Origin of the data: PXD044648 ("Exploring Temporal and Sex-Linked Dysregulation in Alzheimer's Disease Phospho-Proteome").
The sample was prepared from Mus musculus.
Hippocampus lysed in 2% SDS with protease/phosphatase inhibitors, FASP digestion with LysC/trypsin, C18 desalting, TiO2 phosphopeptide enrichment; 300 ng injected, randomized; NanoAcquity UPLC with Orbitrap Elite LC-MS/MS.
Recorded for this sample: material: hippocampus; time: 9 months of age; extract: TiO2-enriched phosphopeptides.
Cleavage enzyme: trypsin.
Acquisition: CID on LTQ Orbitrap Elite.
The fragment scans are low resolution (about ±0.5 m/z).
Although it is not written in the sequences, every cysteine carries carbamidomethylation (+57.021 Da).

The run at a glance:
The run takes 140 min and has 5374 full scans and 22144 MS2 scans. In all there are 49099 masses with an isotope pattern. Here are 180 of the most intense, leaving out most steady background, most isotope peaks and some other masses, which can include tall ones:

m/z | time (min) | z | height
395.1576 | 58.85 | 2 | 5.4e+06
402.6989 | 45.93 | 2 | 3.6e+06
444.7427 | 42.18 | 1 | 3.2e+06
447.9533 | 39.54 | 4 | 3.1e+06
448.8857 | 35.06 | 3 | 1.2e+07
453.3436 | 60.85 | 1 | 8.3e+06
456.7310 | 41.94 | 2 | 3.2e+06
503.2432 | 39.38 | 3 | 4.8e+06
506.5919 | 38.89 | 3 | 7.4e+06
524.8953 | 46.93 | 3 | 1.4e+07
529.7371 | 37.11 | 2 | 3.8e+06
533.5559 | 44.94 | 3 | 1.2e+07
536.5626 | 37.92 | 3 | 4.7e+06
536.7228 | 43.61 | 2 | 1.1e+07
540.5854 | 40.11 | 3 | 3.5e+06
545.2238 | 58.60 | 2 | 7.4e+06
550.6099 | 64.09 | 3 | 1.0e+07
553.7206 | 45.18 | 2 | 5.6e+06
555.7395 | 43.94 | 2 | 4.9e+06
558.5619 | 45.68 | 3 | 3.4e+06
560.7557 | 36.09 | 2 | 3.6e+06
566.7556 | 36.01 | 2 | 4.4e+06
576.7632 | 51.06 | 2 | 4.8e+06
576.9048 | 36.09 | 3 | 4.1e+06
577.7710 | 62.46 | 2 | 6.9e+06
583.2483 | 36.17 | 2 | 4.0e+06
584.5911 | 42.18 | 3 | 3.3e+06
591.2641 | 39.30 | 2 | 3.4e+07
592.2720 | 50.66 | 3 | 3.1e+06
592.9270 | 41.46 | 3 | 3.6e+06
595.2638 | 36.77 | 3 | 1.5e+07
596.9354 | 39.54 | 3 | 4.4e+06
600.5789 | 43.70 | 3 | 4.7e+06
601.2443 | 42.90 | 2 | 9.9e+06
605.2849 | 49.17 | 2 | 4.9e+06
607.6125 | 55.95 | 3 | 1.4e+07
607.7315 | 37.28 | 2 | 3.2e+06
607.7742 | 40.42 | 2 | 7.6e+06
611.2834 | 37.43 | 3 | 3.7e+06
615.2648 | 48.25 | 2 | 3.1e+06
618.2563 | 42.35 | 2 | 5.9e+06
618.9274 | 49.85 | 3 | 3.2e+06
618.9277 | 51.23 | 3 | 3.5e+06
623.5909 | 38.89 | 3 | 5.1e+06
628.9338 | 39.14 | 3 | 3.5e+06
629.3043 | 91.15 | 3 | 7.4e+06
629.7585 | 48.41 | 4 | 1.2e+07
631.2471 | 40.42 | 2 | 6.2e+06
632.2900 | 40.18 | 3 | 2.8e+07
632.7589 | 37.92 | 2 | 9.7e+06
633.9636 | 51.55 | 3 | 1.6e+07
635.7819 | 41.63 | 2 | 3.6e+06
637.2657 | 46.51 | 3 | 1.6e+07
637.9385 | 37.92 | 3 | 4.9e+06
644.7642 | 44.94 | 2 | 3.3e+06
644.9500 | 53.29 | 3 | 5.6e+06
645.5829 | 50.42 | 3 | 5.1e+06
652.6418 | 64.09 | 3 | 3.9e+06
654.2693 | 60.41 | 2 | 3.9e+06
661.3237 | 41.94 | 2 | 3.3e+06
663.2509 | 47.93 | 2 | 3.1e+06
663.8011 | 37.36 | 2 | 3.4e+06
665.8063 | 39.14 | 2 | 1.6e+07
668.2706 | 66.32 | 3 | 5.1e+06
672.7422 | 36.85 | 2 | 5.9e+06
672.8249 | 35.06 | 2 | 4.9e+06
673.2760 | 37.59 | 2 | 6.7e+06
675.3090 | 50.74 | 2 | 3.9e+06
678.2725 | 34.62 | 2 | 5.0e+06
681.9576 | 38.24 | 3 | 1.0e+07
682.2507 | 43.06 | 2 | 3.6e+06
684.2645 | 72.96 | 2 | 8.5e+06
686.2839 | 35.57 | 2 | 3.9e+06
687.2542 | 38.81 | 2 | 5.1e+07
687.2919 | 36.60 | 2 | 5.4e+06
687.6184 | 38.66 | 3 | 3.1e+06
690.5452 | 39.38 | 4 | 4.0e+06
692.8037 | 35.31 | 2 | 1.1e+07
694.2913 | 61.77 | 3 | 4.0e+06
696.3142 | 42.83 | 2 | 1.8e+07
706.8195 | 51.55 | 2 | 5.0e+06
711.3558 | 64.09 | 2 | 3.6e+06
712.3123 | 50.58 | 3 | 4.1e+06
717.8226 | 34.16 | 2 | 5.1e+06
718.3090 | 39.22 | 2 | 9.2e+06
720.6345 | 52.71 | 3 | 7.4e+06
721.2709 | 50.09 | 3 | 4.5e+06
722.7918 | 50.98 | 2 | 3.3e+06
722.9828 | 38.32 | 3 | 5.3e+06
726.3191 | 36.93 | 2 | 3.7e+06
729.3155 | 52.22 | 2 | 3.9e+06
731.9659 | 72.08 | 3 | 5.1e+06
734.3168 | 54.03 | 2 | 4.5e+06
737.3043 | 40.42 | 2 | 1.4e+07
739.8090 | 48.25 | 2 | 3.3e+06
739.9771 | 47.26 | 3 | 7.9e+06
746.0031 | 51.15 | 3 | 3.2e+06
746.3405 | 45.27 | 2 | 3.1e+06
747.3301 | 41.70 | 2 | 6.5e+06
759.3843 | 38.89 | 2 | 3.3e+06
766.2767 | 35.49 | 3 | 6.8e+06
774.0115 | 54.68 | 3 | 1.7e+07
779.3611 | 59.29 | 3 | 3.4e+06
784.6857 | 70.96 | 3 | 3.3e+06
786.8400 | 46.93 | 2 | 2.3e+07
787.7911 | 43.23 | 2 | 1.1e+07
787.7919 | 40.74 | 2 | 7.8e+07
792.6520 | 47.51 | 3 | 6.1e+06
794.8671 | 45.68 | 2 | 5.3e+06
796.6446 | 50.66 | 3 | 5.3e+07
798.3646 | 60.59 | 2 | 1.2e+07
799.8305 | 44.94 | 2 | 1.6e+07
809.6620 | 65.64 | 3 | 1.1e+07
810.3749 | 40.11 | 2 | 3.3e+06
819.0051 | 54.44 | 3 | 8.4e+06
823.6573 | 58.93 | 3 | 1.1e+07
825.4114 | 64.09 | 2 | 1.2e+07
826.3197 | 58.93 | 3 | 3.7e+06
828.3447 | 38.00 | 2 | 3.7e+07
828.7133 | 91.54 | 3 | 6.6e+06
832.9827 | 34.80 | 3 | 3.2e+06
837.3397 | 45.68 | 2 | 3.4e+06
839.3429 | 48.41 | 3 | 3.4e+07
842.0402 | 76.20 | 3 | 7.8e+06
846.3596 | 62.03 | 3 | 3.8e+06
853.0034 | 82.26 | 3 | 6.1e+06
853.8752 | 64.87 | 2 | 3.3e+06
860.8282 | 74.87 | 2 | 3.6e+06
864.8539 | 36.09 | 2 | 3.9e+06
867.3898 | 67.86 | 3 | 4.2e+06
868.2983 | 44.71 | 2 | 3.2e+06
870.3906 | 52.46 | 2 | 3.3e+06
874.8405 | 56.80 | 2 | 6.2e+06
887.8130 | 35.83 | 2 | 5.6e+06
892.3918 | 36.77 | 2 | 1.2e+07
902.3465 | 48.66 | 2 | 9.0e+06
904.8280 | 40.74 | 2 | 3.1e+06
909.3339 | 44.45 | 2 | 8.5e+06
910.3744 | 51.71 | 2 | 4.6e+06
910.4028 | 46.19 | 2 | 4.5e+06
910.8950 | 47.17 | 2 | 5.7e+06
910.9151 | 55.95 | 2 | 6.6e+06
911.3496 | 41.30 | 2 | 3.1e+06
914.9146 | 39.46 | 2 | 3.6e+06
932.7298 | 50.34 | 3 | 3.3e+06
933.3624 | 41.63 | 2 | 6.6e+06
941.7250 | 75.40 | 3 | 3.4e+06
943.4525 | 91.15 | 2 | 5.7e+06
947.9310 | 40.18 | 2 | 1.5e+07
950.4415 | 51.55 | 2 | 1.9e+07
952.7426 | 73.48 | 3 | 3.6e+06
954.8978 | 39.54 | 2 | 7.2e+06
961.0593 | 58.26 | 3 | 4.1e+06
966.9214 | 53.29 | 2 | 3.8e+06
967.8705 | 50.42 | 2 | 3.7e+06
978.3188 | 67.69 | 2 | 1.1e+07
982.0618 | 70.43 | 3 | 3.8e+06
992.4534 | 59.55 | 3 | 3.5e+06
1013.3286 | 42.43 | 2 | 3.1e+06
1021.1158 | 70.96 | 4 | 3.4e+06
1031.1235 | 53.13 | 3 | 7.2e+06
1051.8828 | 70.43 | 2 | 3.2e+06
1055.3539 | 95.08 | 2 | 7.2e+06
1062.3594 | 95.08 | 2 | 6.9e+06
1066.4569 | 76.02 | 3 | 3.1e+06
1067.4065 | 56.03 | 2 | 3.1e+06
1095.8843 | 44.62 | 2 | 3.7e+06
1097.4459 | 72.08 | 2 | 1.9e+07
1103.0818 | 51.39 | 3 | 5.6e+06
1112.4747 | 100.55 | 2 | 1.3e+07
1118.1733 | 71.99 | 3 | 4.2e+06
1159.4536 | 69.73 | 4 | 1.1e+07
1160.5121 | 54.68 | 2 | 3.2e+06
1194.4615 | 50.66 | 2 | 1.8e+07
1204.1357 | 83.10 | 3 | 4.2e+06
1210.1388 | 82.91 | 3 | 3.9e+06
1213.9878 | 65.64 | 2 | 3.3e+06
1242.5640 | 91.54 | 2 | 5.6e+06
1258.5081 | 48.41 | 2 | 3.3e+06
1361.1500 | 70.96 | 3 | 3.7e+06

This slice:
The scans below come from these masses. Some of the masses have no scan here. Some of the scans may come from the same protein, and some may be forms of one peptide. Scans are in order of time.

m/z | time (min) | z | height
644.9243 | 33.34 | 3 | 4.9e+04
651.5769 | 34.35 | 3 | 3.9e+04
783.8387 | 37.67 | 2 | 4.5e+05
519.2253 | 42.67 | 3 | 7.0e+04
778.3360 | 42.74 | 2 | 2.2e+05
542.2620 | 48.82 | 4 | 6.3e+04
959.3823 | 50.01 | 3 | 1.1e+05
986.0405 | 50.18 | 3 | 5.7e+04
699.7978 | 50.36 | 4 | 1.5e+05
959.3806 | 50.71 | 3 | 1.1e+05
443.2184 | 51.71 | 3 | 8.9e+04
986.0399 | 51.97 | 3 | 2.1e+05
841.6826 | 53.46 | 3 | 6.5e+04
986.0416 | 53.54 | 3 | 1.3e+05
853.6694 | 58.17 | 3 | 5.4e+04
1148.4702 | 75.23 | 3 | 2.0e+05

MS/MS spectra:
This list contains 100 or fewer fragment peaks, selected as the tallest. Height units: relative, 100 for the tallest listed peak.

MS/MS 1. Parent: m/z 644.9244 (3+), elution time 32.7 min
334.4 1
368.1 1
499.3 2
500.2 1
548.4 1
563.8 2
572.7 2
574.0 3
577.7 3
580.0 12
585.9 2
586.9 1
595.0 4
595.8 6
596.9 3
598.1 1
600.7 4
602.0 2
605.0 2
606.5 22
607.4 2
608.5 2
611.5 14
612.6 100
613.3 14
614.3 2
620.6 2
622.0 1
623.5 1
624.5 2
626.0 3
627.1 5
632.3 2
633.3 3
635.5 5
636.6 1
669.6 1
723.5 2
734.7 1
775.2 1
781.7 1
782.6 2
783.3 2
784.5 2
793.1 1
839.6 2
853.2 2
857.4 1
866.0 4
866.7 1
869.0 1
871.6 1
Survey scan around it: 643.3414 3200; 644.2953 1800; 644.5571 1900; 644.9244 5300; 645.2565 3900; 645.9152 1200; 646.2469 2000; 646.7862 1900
Proposed sequence: HDDGTQS(+79.97)DSENAGAHRR, possible, 40%; else HDDGT(+79.97)QSDSENAGAHRR, possible, 40%; else HDDGTQSDS(+79.97)ENAGAHRR, unlikely, 10%
From: Centrosomal protein of 170 kDa (Cep170, Q6A065)
Ion assignments under the best match: precursor-98(3+) 612.6, b12-98(2+) 620.6

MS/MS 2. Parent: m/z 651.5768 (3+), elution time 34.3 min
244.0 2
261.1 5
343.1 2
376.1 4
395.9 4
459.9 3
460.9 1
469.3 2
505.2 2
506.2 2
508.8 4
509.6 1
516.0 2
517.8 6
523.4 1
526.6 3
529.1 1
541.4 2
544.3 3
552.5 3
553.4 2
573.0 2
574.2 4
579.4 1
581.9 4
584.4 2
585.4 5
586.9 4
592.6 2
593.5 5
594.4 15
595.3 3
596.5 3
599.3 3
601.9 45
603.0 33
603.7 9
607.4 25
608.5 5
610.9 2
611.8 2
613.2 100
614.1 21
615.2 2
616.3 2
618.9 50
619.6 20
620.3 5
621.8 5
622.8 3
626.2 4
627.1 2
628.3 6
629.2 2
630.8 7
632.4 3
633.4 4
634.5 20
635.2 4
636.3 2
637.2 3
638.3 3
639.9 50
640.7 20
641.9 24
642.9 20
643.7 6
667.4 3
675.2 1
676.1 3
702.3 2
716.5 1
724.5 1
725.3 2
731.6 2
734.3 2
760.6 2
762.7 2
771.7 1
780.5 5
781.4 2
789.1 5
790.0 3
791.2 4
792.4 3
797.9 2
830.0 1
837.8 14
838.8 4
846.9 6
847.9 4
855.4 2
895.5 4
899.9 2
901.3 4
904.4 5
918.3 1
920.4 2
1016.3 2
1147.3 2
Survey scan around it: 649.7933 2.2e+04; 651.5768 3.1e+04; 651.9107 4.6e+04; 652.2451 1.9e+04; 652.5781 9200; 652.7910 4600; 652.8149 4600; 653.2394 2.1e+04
Proposed sequence: QLQHGEDEDS(+79.97)DNEDNK, confident, 99%
From: Myb-binding protein 1A (Mybbp1a, Q7TPV4)
Ion assignments: b14-18(2+) 837.8, y10(2+) 630.8, b14(2+) 846.9, y2 261.1, y8(2+) 508.8, y7 901.3, y3 376.1, y4 505.2, y8 1016.3, y6 734.3

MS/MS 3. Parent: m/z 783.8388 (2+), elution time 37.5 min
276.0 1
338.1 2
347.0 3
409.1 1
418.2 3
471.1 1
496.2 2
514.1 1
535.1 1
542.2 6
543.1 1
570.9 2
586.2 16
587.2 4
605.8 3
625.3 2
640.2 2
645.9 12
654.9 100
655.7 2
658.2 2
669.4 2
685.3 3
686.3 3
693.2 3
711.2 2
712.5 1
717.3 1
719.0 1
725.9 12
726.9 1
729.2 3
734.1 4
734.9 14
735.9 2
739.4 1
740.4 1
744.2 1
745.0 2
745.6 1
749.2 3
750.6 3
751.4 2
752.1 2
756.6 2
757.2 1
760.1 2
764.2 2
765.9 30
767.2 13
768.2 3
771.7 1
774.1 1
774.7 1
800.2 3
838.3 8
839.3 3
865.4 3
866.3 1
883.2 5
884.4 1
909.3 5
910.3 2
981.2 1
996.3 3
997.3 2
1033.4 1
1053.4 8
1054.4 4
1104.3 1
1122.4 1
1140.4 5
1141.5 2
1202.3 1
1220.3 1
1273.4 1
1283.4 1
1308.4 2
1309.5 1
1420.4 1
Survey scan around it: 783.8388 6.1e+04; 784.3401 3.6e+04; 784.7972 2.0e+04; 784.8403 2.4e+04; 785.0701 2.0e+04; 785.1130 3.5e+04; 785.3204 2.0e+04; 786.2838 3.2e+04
Proposed sequence: EEPASGSAAT(+79.97)PAAAEK, confident, 99%
From: Myristoylated alanine-rich C-kinase substrate (Marcks, P26645)
Ion assignments: y14(2+) 654.9, y6 586.2, precursor-98(2+) 734.9, y7 767.2, y14-18(2+) 645.9, y8 838.3, y11 1053.4, y9 909.3, b10-98 883.2, y12 1140.4, y6 iso1 587.2, y11 iso1 1054.4, y3 347.0, b8 729.2, y10 996.3, y4 418.2, y8 iso1 839.3, y14-98(2+) 605.8, y7 iso1 768.2, b9 800.2, y7-18 749.2, y12 iso1 1141.5, b8-18 711.2, y14 1308.4, y9 iso1 910.3, y10 iso1 997.3, b10-98 iso1 884.4, y8-98 740.4, y14 iso1 1309.5, b13-98 1122.4

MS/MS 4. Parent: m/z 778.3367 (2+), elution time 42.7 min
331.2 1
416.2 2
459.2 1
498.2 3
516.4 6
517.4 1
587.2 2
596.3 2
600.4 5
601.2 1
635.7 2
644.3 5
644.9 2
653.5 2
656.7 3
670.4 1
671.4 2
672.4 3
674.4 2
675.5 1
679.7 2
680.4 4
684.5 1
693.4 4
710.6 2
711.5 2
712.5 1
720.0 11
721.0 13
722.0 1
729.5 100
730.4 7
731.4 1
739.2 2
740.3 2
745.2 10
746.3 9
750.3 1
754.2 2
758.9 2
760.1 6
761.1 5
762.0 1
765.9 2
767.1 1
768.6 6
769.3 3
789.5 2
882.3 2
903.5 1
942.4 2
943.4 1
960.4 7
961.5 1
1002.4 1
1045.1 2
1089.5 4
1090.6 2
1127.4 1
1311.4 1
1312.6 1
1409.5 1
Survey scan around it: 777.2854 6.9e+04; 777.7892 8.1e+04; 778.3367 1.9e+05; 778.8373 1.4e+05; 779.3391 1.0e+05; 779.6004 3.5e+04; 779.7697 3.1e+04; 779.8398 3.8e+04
Proposed sequence: AVS(+79.97)EEGNDSAGGAALK, confident, 99%
From: Phosphodiesterase (Pde4d, E9PVU7)
Ion assignments: precursor-98(2+) 729.5, y11 960.4, y6 516.4, y14-98(2+) 644.3, y14(2+) 693.4, y12 1089.5, b5-98 498.2, precursor-18(2+) 769.3, y8 674.4, b8 882.3, b5 596.3, b10-98 942.4, y12 iso1 1090.6, y11 iso1 961.5, y6 iso1 517.4, b13-98 1127.4, y8 iso1 675.5

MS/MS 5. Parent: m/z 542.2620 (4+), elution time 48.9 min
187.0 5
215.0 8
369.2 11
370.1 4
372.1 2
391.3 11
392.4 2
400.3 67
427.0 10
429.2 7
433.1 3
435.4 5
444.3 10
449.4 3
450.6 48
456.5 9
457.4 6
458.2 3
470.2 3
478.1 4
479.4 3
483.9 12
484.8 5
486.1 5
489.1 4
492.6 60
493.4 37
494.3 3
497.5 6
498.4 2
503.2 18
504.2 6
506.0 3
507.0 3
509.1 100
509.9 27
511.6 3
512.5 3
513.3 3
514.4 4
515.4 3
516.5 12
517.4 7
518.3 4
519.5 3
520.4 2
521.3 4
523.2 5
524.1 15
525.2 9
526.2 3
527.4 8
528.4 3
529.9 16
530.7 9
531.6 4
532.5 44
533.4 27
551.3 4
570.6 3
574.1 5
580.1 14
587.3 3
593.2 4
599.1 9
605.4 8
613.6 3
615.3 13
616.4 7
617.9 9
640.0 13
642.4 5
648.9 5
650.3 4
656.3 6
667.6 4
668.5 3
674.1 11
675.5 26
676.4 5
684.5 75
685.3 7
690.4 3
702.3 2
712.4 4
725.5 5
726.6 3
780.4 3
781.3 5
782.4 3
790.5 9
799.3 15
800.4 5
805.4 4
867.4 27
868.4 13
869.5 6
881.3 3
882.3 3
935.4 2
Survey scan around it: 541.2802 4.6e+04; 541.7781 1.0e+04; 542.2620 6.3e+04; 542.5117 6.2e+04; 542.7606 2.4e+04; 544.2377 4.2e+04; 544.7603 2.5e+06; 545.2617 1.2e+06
Proposed sequence: AKPS(+79.97)PEHAPTISAPDASGPQK, likely, 70%; else AKPSPEHAPT(+79.97)ISAPDASGPQK, unlikely, 15%; else AKPSPEHAPTIS(+79.97)APDASGPQK, unlikely, 15%
From: Peroxisomal biogenesis factor 19 (Pex19, Q8VCI5)
Ion assignments under the best match: b13(2+) 684.5, y8(2+) or b12-98(3+) 400.3, b13-18(2+) 675.5, y8 799.3, b17(3+) 580.1, b12-18(2+) 640.0, y5 516.5, b20(3+) 674.1, b14-98(3+) or b13(3+) 456.5, b15(2+) 790.5, y4 429.2, y6 587.3, b6 690.4, y3 372.1, y7 702.3

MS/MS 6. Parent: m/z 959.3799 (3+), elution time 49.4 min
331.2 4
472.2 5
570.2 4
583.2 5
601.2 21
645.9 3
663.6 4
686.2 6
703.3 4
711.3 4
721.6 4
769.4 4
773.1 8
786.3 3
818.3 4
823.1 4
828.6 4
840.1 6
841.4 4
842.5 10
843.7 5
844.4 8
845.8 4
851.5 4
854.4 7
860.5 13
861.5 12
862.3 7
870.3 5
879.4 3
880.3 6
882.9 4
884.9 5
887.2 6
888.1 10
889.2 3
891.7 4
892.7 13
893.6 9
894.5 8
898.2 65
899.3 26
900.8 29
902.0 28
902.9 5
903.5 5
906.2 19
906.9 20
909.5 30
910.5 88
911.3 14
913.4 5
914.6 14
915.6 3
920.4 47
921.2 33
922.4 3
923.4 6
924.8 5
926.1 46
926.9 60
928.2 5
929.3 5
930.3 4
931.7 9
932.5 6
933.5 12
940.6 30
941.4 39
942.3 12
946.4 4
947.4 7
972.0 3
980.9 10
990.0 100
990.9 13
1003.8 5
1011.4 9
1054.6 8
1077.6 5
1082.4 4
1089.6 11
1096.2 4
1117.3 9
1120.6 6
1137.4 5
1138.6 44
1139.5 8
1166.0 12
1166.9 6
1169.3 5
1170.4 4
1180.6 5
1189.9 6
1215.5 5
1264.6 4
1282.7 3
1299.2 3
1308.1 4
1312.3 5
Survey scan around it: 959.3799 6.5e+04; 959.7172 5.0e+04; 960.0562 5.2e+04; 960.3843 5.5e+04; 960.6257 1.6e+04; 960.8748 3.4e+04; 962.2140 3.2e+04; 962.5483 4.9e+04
Proposed sequence: EAAEAEPAEPSS(+79.97)PAAEAEGASASSTSS(+79.97)PK, possible, 45%; else EAAEAEPAEPSS(+79.97)PAAEAEGASASSTS(+79.97)SPK, unlikely, 20%; else something else, unlikely, 35%
From: Myristoylated alanine-rich C-kinase substrate (Marcks, P26645), if the peptide is right
Ion assignments under the best match: y20(2+) 990.0, b9 or y18(2+) 898.2, precursor-98(3+) 926.9, y23(2+) 1138.6, y19(2+) 941.4, b18(2+) 909.5, b6 601.2, b18-98(2+) 860.5, y19-98(2+) 892.7, y20-18(2+) 980.9, y8 844.4, y6 686.2, b5 472.2, b6-18 583.2, b8 769.4, b11 1082.4

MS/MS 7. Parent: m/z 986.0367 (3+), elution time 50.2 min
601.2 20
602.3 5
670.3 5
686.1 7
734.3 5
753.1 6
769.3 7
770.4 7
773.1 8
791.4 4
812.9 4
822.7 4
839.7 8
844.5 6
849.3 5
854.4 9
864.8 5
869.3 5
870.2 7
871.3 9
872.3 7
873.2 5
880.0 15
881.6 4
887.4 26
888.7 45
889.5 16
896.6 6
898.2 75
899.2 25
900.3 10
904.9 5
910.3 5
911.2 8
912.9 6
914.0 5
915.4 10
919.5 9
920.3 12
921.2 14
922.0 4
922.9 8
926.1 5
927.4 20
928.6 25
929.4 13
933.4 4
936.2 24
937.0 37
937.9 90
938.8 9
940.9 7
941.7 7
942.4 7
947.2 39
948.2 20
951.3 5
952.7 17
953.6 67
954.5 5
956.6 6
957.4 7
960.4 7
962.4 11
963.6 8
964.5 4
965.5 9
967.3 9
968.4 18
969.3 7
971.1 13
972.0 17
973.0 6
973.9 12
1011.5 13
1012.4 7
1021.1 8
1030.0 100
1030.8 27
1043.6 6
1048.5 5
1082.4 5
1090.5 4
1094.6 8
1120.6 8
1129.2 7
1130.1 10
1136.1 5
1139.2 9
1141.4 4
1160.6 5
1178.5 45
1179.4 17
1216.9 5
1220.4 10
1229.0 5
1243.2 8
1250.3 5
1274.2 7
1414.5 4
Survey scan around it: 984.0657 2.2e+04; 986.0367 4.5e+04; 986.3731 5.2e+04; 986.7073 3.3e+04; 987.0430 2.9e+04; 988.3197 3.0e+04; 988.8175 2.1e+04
Proposed sequence: EAAEAEPAEPSS(+79.97)PAAEAEGAS(+79.97)ASSTSS(+79.97)PK, possible, 45%; else EAAEAEPAEPSS(+79.97)PAAEAEGAS(+79.97)ASSTS(+79.97)SPK, unlikely, 10%; else EAAEAEPAEPS(+79.97)SPAAEAEGAS(+79.97)ASSTSS(+79.97)PK, unlikely, 10%; else EAAEAEPAEPSS(+79.97)PAAEAEGASAS(+79.97)STSS(+79.97)PK, unlikely, 5%; else something else, unlikely, 30%
From: Myristoylated alanine-rich C-kinase substrate (Marcks, P26645), if the peptide is right
Ion assignments under the best match: y20(2+) 1030.0, y18(2+) or b19(2+) 937.9, b9 898.2, precursor-98(3+) 953.6, b19-98(2+) or y18-98(2+) 888.7, y23(2+) 1178.5, b9 iso1 899.2, b6 601.2, y9 1011.5, y22(2+) 1130.1, y17(2+) 854.4, y11 1139.2, y21(2+) 1094.6, y24(2+) 1243.2, y15(2+) 770.4, y9 iso1 1012.4, b8 769.3, b6 iso1 602.3

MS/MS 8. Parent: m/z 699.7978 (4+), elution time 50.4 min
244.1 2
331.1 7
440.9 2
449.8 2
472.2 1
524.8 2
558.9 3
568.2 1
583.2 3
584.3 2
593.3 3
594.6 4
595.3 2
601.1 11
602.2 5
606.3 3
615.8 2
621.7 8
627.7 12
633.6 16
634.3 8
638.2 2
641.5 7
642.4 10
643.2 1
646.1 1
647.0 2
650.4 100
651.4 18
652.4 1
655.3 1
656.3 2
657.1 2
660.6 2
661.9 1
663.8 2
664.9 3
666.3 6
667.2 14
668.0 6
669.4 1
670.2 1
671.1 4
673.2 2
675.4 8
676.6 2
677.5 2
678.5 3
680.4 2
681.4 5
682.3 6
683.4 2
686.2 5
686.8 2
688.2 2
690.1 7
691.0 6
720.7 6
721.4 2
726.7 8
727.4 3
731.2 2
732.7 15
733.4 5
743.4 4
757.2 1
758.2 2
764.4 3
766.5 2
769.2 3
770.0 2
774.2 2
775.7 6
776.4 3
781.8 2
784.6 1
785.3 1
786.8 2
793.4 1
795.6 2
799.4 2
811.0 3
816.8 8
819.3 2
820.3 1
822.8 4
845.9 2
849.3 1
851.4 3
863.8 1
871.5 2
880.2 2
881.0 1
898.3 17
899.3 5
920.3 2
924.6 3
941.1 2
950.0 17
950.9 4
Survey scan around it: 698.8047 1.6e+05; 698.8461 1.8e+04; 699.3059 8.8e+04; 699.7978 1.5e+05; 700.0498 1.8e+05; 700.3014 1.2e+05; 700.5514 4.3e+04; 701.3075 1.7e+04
Proposed sequence: EAAEAEPAEPSS(+79.97)PAAEAEGASASSTSSPK, possible, 60%; else EAAEAEPAEPS(+79.97)SPAAEAEGASASSTSSPK, unlikely, 15%; else something else, unlikely, 25%
From: Myristoylated alanine-rich C-kinase substrate (Marcks, P26645), if the peptide is right
Ion assignments under the best match: y20(2+) 950.0, b9 898.3, b6 601.1, precursor-98(4+) 675.4, y3 331.1, b9 iso1 899.3, b6 iso1 602.2, y6 606.3, b8 769.2, y8 764.4, y9 851.4, b8 iso1 770.0

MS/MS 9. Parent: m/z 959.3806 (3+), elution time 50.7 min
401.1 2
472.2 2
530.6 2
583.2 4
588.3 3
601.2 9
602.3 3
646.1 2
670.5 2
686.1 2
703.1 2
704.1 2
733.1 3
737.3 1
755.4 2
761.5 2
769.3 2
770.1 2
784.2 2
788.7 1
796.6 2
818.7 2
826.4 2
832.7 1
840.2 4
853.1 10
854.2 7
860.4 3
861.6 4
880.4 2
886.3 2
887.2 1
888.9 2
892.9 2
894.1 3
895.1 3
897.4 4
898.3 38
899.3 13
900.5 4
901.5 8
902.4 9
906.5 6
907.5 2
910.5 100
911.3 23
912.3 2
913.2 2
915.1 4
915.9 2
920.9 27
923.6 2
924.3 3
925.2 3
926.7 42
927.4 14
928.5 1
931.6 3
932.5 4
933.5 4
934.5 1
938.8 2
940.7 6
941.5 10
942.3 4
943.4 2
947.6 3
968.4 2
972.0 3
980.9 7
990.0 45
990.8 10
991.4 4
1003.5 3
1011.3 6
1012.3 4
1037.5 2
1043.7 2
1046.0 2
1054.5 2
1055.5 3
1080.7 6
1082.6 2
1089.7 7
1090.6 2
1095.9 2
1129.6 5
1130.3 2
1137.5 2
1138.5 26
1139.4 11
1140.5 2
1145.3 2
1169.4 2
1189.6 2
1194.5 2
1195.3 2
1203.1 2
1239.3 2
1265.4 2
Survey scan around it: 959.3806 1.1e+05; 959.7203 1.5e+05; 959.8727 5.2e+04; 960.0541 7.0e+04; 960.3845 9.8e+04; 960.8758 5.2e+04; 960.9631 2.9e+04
Proposed sequence: EAAEAEPAEPSSPAAEAEGASAS(+79.97)STSS(+79.97)PK, possible, 45%; else EAAEAEPAEPSSPAAEAEGASASS(+79.97)TSS(+79.97)PK, unlikely, 10%; else EAAEAEPAEPSSPAAEAEGASAS(+79.97)STS(+79.97)SPK, unlikely, 10%; else EAAEAEPAEPSS(+79.97)PAAEAEGASASSTSS(+79.97)PK, unlikely, 5%; else something else, unlikely, 30%
From: Myristoylated alanine-rich C-kinase substrate (Marcks, P26645), if the peptide is right
Ion assignments under the best match: y20(2+) 990.0, precursor-98(3+) 926.7, y23(2+) 1138.5, y19(2+) 941.5, y7 853.1, b6 601.2, y9 1011.3, b6-18 583.2, b6 iso1 602.3, y6-98 588.3, y6 686.1, b12 1169.4

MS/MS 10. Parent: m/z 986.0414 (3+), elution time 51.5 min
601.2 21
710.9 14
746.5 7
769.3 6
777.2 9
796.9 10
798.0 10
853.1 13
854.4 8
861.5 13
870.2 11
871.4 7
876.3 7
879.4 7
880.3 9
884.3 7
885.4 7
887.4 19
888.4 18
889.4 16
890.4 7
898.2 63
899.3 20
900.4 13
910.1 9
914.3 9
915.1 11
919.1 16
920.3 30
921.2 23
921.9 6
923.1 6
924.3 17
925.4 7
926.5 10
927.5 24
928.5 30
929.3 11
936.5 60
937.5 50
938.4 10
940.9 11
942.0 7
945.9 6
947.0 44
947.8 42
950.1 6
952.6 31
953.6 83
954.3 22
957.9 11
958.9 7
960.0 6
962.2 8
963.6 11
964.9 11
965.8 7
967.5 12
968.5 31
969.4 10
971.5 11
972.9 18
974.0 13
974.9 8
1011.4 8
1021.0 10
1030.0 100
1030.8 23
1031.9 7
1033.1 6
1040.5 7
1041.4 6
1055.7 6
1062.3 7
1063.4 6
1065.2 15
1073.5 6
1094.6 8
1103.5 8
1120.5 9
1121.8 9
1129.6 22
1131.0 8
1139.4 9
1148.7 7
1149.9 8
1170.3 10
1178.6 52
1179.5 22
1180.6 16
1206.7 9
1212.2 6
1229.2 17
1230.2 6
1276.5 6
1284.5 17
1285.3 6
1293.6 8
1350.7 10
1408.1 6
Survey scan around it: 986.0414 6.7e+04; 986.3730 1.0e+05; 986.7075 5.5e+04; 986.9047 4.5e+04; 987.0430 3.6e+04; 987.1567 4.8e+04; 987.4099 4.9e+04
Proposed sequence: EAAEAEPAEPSS(+79.97)PAAEAEGASAS(+79.97)STSS(+79.97)PK, unlikely, 20%; else EAAEAEPAEPSS(+79.97)PAAEAEGASASS(+79.97)TSS(+79.97)PK, unlikely, 15%; else EAAEAEPAEPSS(+79.97)PAAEAEGAS(+79.97)ASSTSS(+79.97)PK, unlikely, 10%; else EAAEAEPAEPSS(+79.97)PAAEAEGASASSTS(+79.97)S(+79.97)PK, unlikely, 5%; else something else, possible, 50%
From: Myristoylated alanine-rich C-kinase substrate (Marcks, P26645), if the peptide is right
Ion assignments under the best match: y20(2+) 1030.0, precursor-98(3+) 953.6, b9 898.2, y23(2+) 1178.6, y23-98(2+) or y22(2+) 1129.6, b6 601.2, b9 iso1 899.3, y8 924.3, y7 853.1, y11 1139.4, b9-18 880.3, y9 1011.4, y17(2+) 854.4, y21(2+) 1094.6, y8 iso1 925.4, b8 769.3

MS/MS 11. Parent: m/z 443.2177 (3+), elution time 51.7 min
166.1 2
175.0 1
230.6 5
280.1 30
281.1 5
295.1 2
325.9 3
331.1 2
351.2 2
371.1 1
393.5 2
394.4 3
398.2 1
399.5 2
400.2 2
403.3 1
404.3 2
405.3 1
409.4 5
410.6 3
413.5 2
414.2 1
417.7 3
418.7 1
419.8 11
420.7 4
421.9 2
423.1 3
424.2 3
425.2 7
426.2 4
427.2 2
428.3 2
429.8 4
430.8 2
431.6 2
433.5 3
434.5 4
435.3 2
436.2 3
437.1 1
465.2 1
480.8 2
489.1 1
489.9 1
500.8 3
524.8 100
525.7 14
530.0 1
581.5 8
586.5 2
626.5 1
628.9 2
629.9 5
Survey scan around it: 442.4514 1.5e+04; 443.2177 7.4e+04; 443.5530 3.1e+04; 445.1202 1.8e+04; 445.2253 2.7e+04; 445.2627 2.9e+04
Proposed sequence: LDGS(+79.97)SKISERR, unlikely, 30%; else LDGSS(+79.97)KISERR, unlikely, 15%; else LDGSSKIS(+79.97)ERR, unlikely, 15%; else something else, possible, 40%
From: Chromatin-remodeling ATPase INO80 (Ino80, Q6ZPV2), if the peptide is right
Ion assignments under the best match: no ion series assigned

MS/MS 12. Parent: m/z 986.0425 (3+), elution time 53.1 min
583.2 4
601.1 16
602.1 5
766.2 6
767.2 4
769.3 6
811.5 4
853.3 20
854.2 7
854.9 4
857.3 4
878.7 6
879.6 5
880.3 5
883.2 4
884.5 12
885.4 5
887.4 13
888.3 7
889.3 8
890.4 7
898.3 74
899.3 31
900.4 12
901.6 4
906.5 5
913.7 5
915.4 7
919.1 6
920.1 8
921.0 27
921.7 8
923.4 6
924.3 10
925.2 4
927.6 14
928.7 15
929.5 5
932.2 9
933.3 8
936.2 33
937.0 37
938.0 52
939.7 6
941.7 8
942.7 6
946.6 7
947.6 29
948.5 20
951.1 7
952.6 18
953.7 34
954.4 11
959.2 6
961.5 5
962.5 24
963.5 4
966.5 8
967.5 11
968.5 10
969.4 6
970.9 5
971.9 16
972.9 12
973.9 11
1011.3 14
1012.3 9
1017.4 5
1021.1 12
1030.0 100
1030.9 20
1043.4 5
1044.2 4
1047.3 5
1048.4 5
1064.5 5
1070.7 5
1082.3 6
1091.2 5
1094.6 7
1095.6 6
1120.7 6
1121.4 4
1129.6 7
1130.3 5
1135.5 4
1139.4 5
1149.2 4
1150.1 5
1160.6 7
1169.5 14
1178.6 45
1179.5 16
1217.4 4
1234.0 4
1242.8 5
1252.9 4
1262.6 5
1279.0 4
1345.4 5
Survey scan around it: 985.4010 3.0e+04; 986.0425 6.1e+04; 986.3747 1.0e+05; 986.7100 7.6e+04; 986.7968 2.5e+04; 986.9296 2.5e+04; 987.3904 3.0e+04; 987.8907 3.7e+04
Proposed sequence: EAAEAEPAEPSS(+79.97)PAAEAEGASASS(+79.97)TSS(+79.97)PK, unlikely, 25%; else EAAEAEPAEPSS(+79.97)PAAEAEGASAS(+79.97)STSS(+79.97)PK, unlikely, 10%; else EAAEAEPAEPSS(+79.97)PAAEAEGASASSTS(+79.97)S(+79.97)PK, unlikely, 10%; else EAAEAEPAEPS(+79.97)SPAAEAEGASASS(+79.97)TSS(+79.97)PK, unlikely, 10%; else something else, possible, 45%
From: Myristoylated alanine-rich C-kinase substrate (Marcks, P26645), if the peptide is right
Ion assignments under the best match: y20(2+) 1030.0, b9 898.3, b19(2+) or y18(2+) 938.0, y23(2+) 1178.6, precursor-98(3+) 953.7, b9 iso1 899.3, y7 853.3, b6 601.1, y18-18(2+) or b19-18(2+) 928.7, y9 1011.3, y23-18(2+) 1169.5, y20-18(2+) 1021.1, y8 924.3, y9 iso1 1012.3, y7 iso1 854.2, b8 769.3, y6 766.2, b6 iso1 602.1, y11 1139.4, y8 iso1 925.2

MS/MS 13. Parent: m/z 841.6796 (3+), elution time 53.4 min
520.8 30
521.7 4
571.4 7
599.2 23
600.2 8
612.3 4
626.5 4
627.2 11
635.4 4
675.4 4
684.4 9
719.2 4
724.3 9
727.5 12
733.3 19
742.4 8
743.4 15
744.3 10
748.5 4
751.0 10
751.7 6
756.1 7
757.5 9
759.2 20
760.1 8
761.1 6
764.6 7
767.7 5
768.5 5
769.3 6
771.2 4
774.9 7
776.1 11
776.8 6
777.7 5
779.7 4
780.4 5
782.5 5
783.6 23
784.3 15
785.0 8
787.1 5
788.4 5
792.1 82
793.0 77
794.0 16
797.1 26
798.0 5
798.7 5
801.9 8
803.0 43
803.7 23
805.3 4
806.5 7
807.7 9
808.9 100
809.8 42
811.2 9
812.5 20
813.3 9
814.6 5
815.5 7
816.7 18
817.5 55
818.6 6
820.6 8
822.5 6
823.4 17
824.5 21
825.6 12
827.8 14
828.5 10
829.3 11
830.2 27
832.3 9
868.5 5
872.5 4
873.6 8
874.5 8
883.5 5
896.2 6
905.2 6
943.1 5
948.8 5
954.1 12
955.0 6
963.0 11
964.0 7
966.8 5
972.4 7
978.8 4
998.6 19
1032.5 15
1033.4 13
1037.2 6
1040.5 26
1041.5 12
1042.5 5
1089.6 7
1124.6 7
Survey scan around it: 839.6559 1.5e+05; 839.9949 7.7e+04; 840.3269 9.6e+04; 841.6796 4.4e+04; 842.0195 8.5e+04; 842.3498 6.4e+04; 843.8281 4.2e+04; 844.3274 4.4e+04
Proposed sequence: SS(+79.97)PVNNHSS(+79.97)PSQTPALCPPETR, unlikely, 30%; else S(+79.97)SPVNNHSS(+79.97)PSQTPALCPPETR, unlikely, 10%; else SSPVNNHSS(+79.97)PSQT(+79.97)PALCPPETR, unlikely, 10%; else SS(+79.97)PVNNHS(+79.97)SPSQTPALCPPETR, unlikely, 5%; else something else, possible, 45%
From: Centrosomal protein of 170 kDa (Cep170, Q6A065), if the peptide is right
Ion assignments under the best match: precursor-98(3+) 808.9, b15-18(2+) 817.5, y9(2+) 520.8, y9 1040.5, y5 599.2, y6 759.2, y13(2+) 727.5, y9 iso1 1041.5, b17(2+) 963.0, y14(2+) 811.2, y6 iso1 760.1, y5 iso1 600.2, b9-98 972.4, y7 872.5

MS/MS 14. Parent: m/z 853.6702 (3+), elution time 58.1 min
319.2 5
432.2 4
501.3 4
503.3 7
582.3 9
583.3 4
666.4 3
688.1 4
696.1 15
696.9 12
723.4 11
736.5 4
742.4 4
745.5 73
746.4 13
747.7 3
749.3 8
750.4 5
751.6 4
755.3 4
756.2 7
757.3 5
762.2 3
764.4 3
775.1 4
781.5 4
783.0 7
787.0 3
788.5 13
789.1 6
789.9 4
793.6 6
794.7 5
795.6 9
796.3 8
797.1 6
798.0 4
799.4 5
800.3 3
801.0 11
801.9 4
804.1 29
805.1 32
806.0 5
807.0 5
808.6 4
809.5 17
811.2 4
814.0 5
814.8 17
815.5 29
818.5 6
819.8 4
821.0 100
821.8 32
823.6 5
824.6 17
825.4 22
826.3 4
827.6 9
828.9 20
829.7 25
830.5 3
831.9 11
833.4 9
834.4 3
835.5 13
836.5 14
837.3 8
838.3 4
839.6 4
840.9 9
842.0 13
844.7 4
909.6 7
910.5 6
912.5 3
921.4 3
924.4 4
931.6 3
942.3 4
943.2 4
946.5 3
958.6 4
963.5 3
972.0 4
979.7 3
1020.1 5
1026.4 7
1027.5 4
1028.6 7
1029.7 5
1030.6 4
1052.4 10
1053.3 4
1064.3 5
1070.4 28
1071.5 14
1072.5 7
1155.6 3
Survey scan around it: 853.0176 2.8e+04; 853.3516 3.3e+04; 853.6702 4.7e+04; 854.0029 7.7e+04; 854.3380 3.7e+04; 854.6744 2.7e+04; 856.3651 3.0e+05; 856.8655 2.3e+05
Proposed sequence: SRS(+79.97)ESDLSQPES(+79.97)DEEGYALSGR, possible, 40%; else SRSES(+79.97)DLSQPES(+79.97)DEEGYALSGR, unlikely, 35%; else S(+79.97)RSESDLSQPES(+79.97)DEEGYALSGR, unlikely, 20%
From: HECT-type E3 ubiquitin transferase (Herc1, E9PZP8)
Ion assignments under the best match: precursor-98(3+) 821.0, y13(2+) 745.5, b14-98(2+) 805.1, y15-98(2+) 804.1, b9 1070.4, y14(2+) 809.5, b9 iso1 1071.5, y8-17 835.5, y7 723.4, b9-18 1052.4, y5 503.3, y3 319.2, y4 432.2, b8 942.3, b6 742.4, y6 666.4

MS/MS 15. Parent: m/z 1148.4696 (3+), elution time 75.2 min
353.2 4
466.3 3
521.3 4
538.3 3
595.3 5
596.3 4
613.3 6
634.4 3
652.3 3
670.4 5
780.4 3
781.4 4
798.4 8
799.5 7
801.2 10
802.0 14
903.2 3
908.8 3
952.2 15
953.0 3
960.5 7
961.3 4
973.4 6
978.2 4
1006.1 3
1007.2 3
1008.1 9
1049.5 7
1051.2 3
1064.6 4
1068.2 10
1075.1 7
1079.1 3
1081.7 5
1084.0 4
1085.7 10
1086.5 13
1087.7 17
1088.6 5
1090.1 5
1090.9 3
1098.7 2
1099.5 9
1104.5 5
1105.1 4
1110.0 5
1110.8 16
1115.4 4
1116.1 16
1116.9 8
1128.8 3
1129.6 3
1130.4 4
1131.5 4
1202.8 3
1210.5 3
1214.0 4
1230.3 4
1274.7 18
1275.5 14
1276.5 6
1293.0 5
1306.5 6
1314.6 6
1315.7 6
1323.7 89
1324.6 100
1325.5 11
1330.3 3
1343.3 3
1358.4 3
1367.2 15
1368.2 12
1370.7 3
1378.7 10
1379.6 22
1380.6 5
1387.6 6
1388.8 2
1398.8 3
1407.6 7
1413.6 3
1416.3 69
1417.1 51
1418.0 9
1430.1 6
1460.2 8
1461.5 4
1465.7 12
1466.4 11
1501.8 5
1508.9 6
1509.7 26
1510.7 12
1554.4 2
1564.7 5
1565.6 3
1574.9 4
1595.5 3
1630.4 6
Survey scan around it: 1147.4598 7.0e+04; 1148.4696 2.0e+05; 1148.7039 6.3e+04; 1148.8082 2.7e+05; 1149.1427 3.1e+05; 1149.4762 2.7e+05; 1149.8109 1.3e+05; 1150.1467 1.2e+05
Proposed sequence: IALESVGQPEEQMES(+79.97)GNCSGGDDDWTHLSSK, possible, 45%; else IALESVGQPEEQMESGNCS(+79.97)GGDDDWTHLSSK, unlikely, 30%; else IALESVGQPEEQMESGNCSGGDDDWTHLSS(+79.97)K, unlikely, 5%; else something else, unlikely, 20%
From: Sequestosome-1 (Sqstm1, Q64337)
Ion assignments under the best match: y23(2+) 1323.7, y25(2+) 1416.3, y23-98(2+) 1274.7, precursor-98(3+) 1116.1, y30(3+) 1110.8, y17(2+) 952.2, y25-98(2+) 1367.2, y26(2+) 1465.7, y24-18(2+) 1378.7, y27-98(2+) 1460.2, b8 798.4, y8 973.4, b6 613.3, b7 670.4, b6-18 595.3, b8-18 780.4, y21(2+) 1210.5

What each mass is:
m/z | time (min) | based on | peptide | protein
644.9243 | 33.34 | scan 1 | HDDGTQS(+79.97)DSENAGAHRR (site uncertain) | Cep170
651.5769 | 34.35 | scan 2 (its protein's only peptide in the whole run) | QLQHGEDEDS(+79.97)DNEDNK | Mybbp1a (rests on one peptide)
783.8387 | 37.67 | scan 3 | EEPASGSAAT(+79.97)PAAAEK | Marcks
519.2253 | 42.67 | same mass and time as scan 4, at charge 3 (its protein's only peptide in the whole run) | AVS(+79.97)EEGNDSAGGAALK | Pde4d (rests on one peptide)
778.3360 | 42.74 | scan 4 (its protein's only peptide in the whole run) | AVS(+79.97)EEGNDSAGGAALK | Pde4d (rests on one peptide)
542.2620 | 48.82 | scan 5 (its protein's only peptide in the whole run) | AKPS(+79.97)PEHAPTISAPDASGPQK (site uncertain) | Pex19 (rests on one peptide)
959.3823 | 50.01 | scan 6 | EAAEAEPAEPSS(+79.97)PAAEAEGASASSTSS(+79.97)PK (only a guess) | Marcks, if the peptide is right
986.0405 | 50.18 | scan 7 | EAAEAEPAEPSS(+79.97)PAAEAEGAS(+79.97)ASSTSS(+79.97)PK (only a guess) | Marcks, if the peptide is right
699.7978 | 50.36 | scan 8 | EAAEAEPAEPSS(+79.97)PAAEAEGASASSTSSPK (uncertain) | Marcks, if the peptide is right
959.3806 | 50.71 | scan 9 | EAAEAEPAEPSSPAAEAEGASAS(+79.97)STSS(+79.97)PK (only a guess) | Marcks, if the peptide is right
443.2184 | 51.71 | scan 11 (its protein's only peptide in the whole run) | LDGS(+79.97)SKISERR (only a guess) | Ino80, if the peptide is right (rests on one peptide)
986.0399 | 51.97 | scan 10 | EAAEAEPAEPSS(+79.97)PAAEAEGASAS(+79.97)STSS(+79.97)PK (only a guess) | Marcks, if the peptide is right
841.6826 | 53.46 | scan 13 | SS(+79.97)PVNNHSS(+79.97)PSQTPALCPPETR (only a guess) | Cep170, if the peptide is right
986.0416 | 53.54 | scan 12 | EAAEAEPAEPSS(+79.97)PAAEAEGASASS(+79.97)TSS(+79.97)PK (only a guess) | Marcks, if the peptide is right
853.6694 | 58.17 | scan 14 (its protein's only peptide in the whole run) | SRS(+79.97)ESDLSQPES(+79.97)DEEGYALSGR (site uncertain) | Herc1 (rests on one peptide)
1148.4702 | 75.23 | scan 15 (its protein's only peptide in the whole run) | IALESVGQPEEQMES(+79.97)GNCSGGDDDWTHLSSK (site uncertain) | Sqstm1 (rests on one peptide)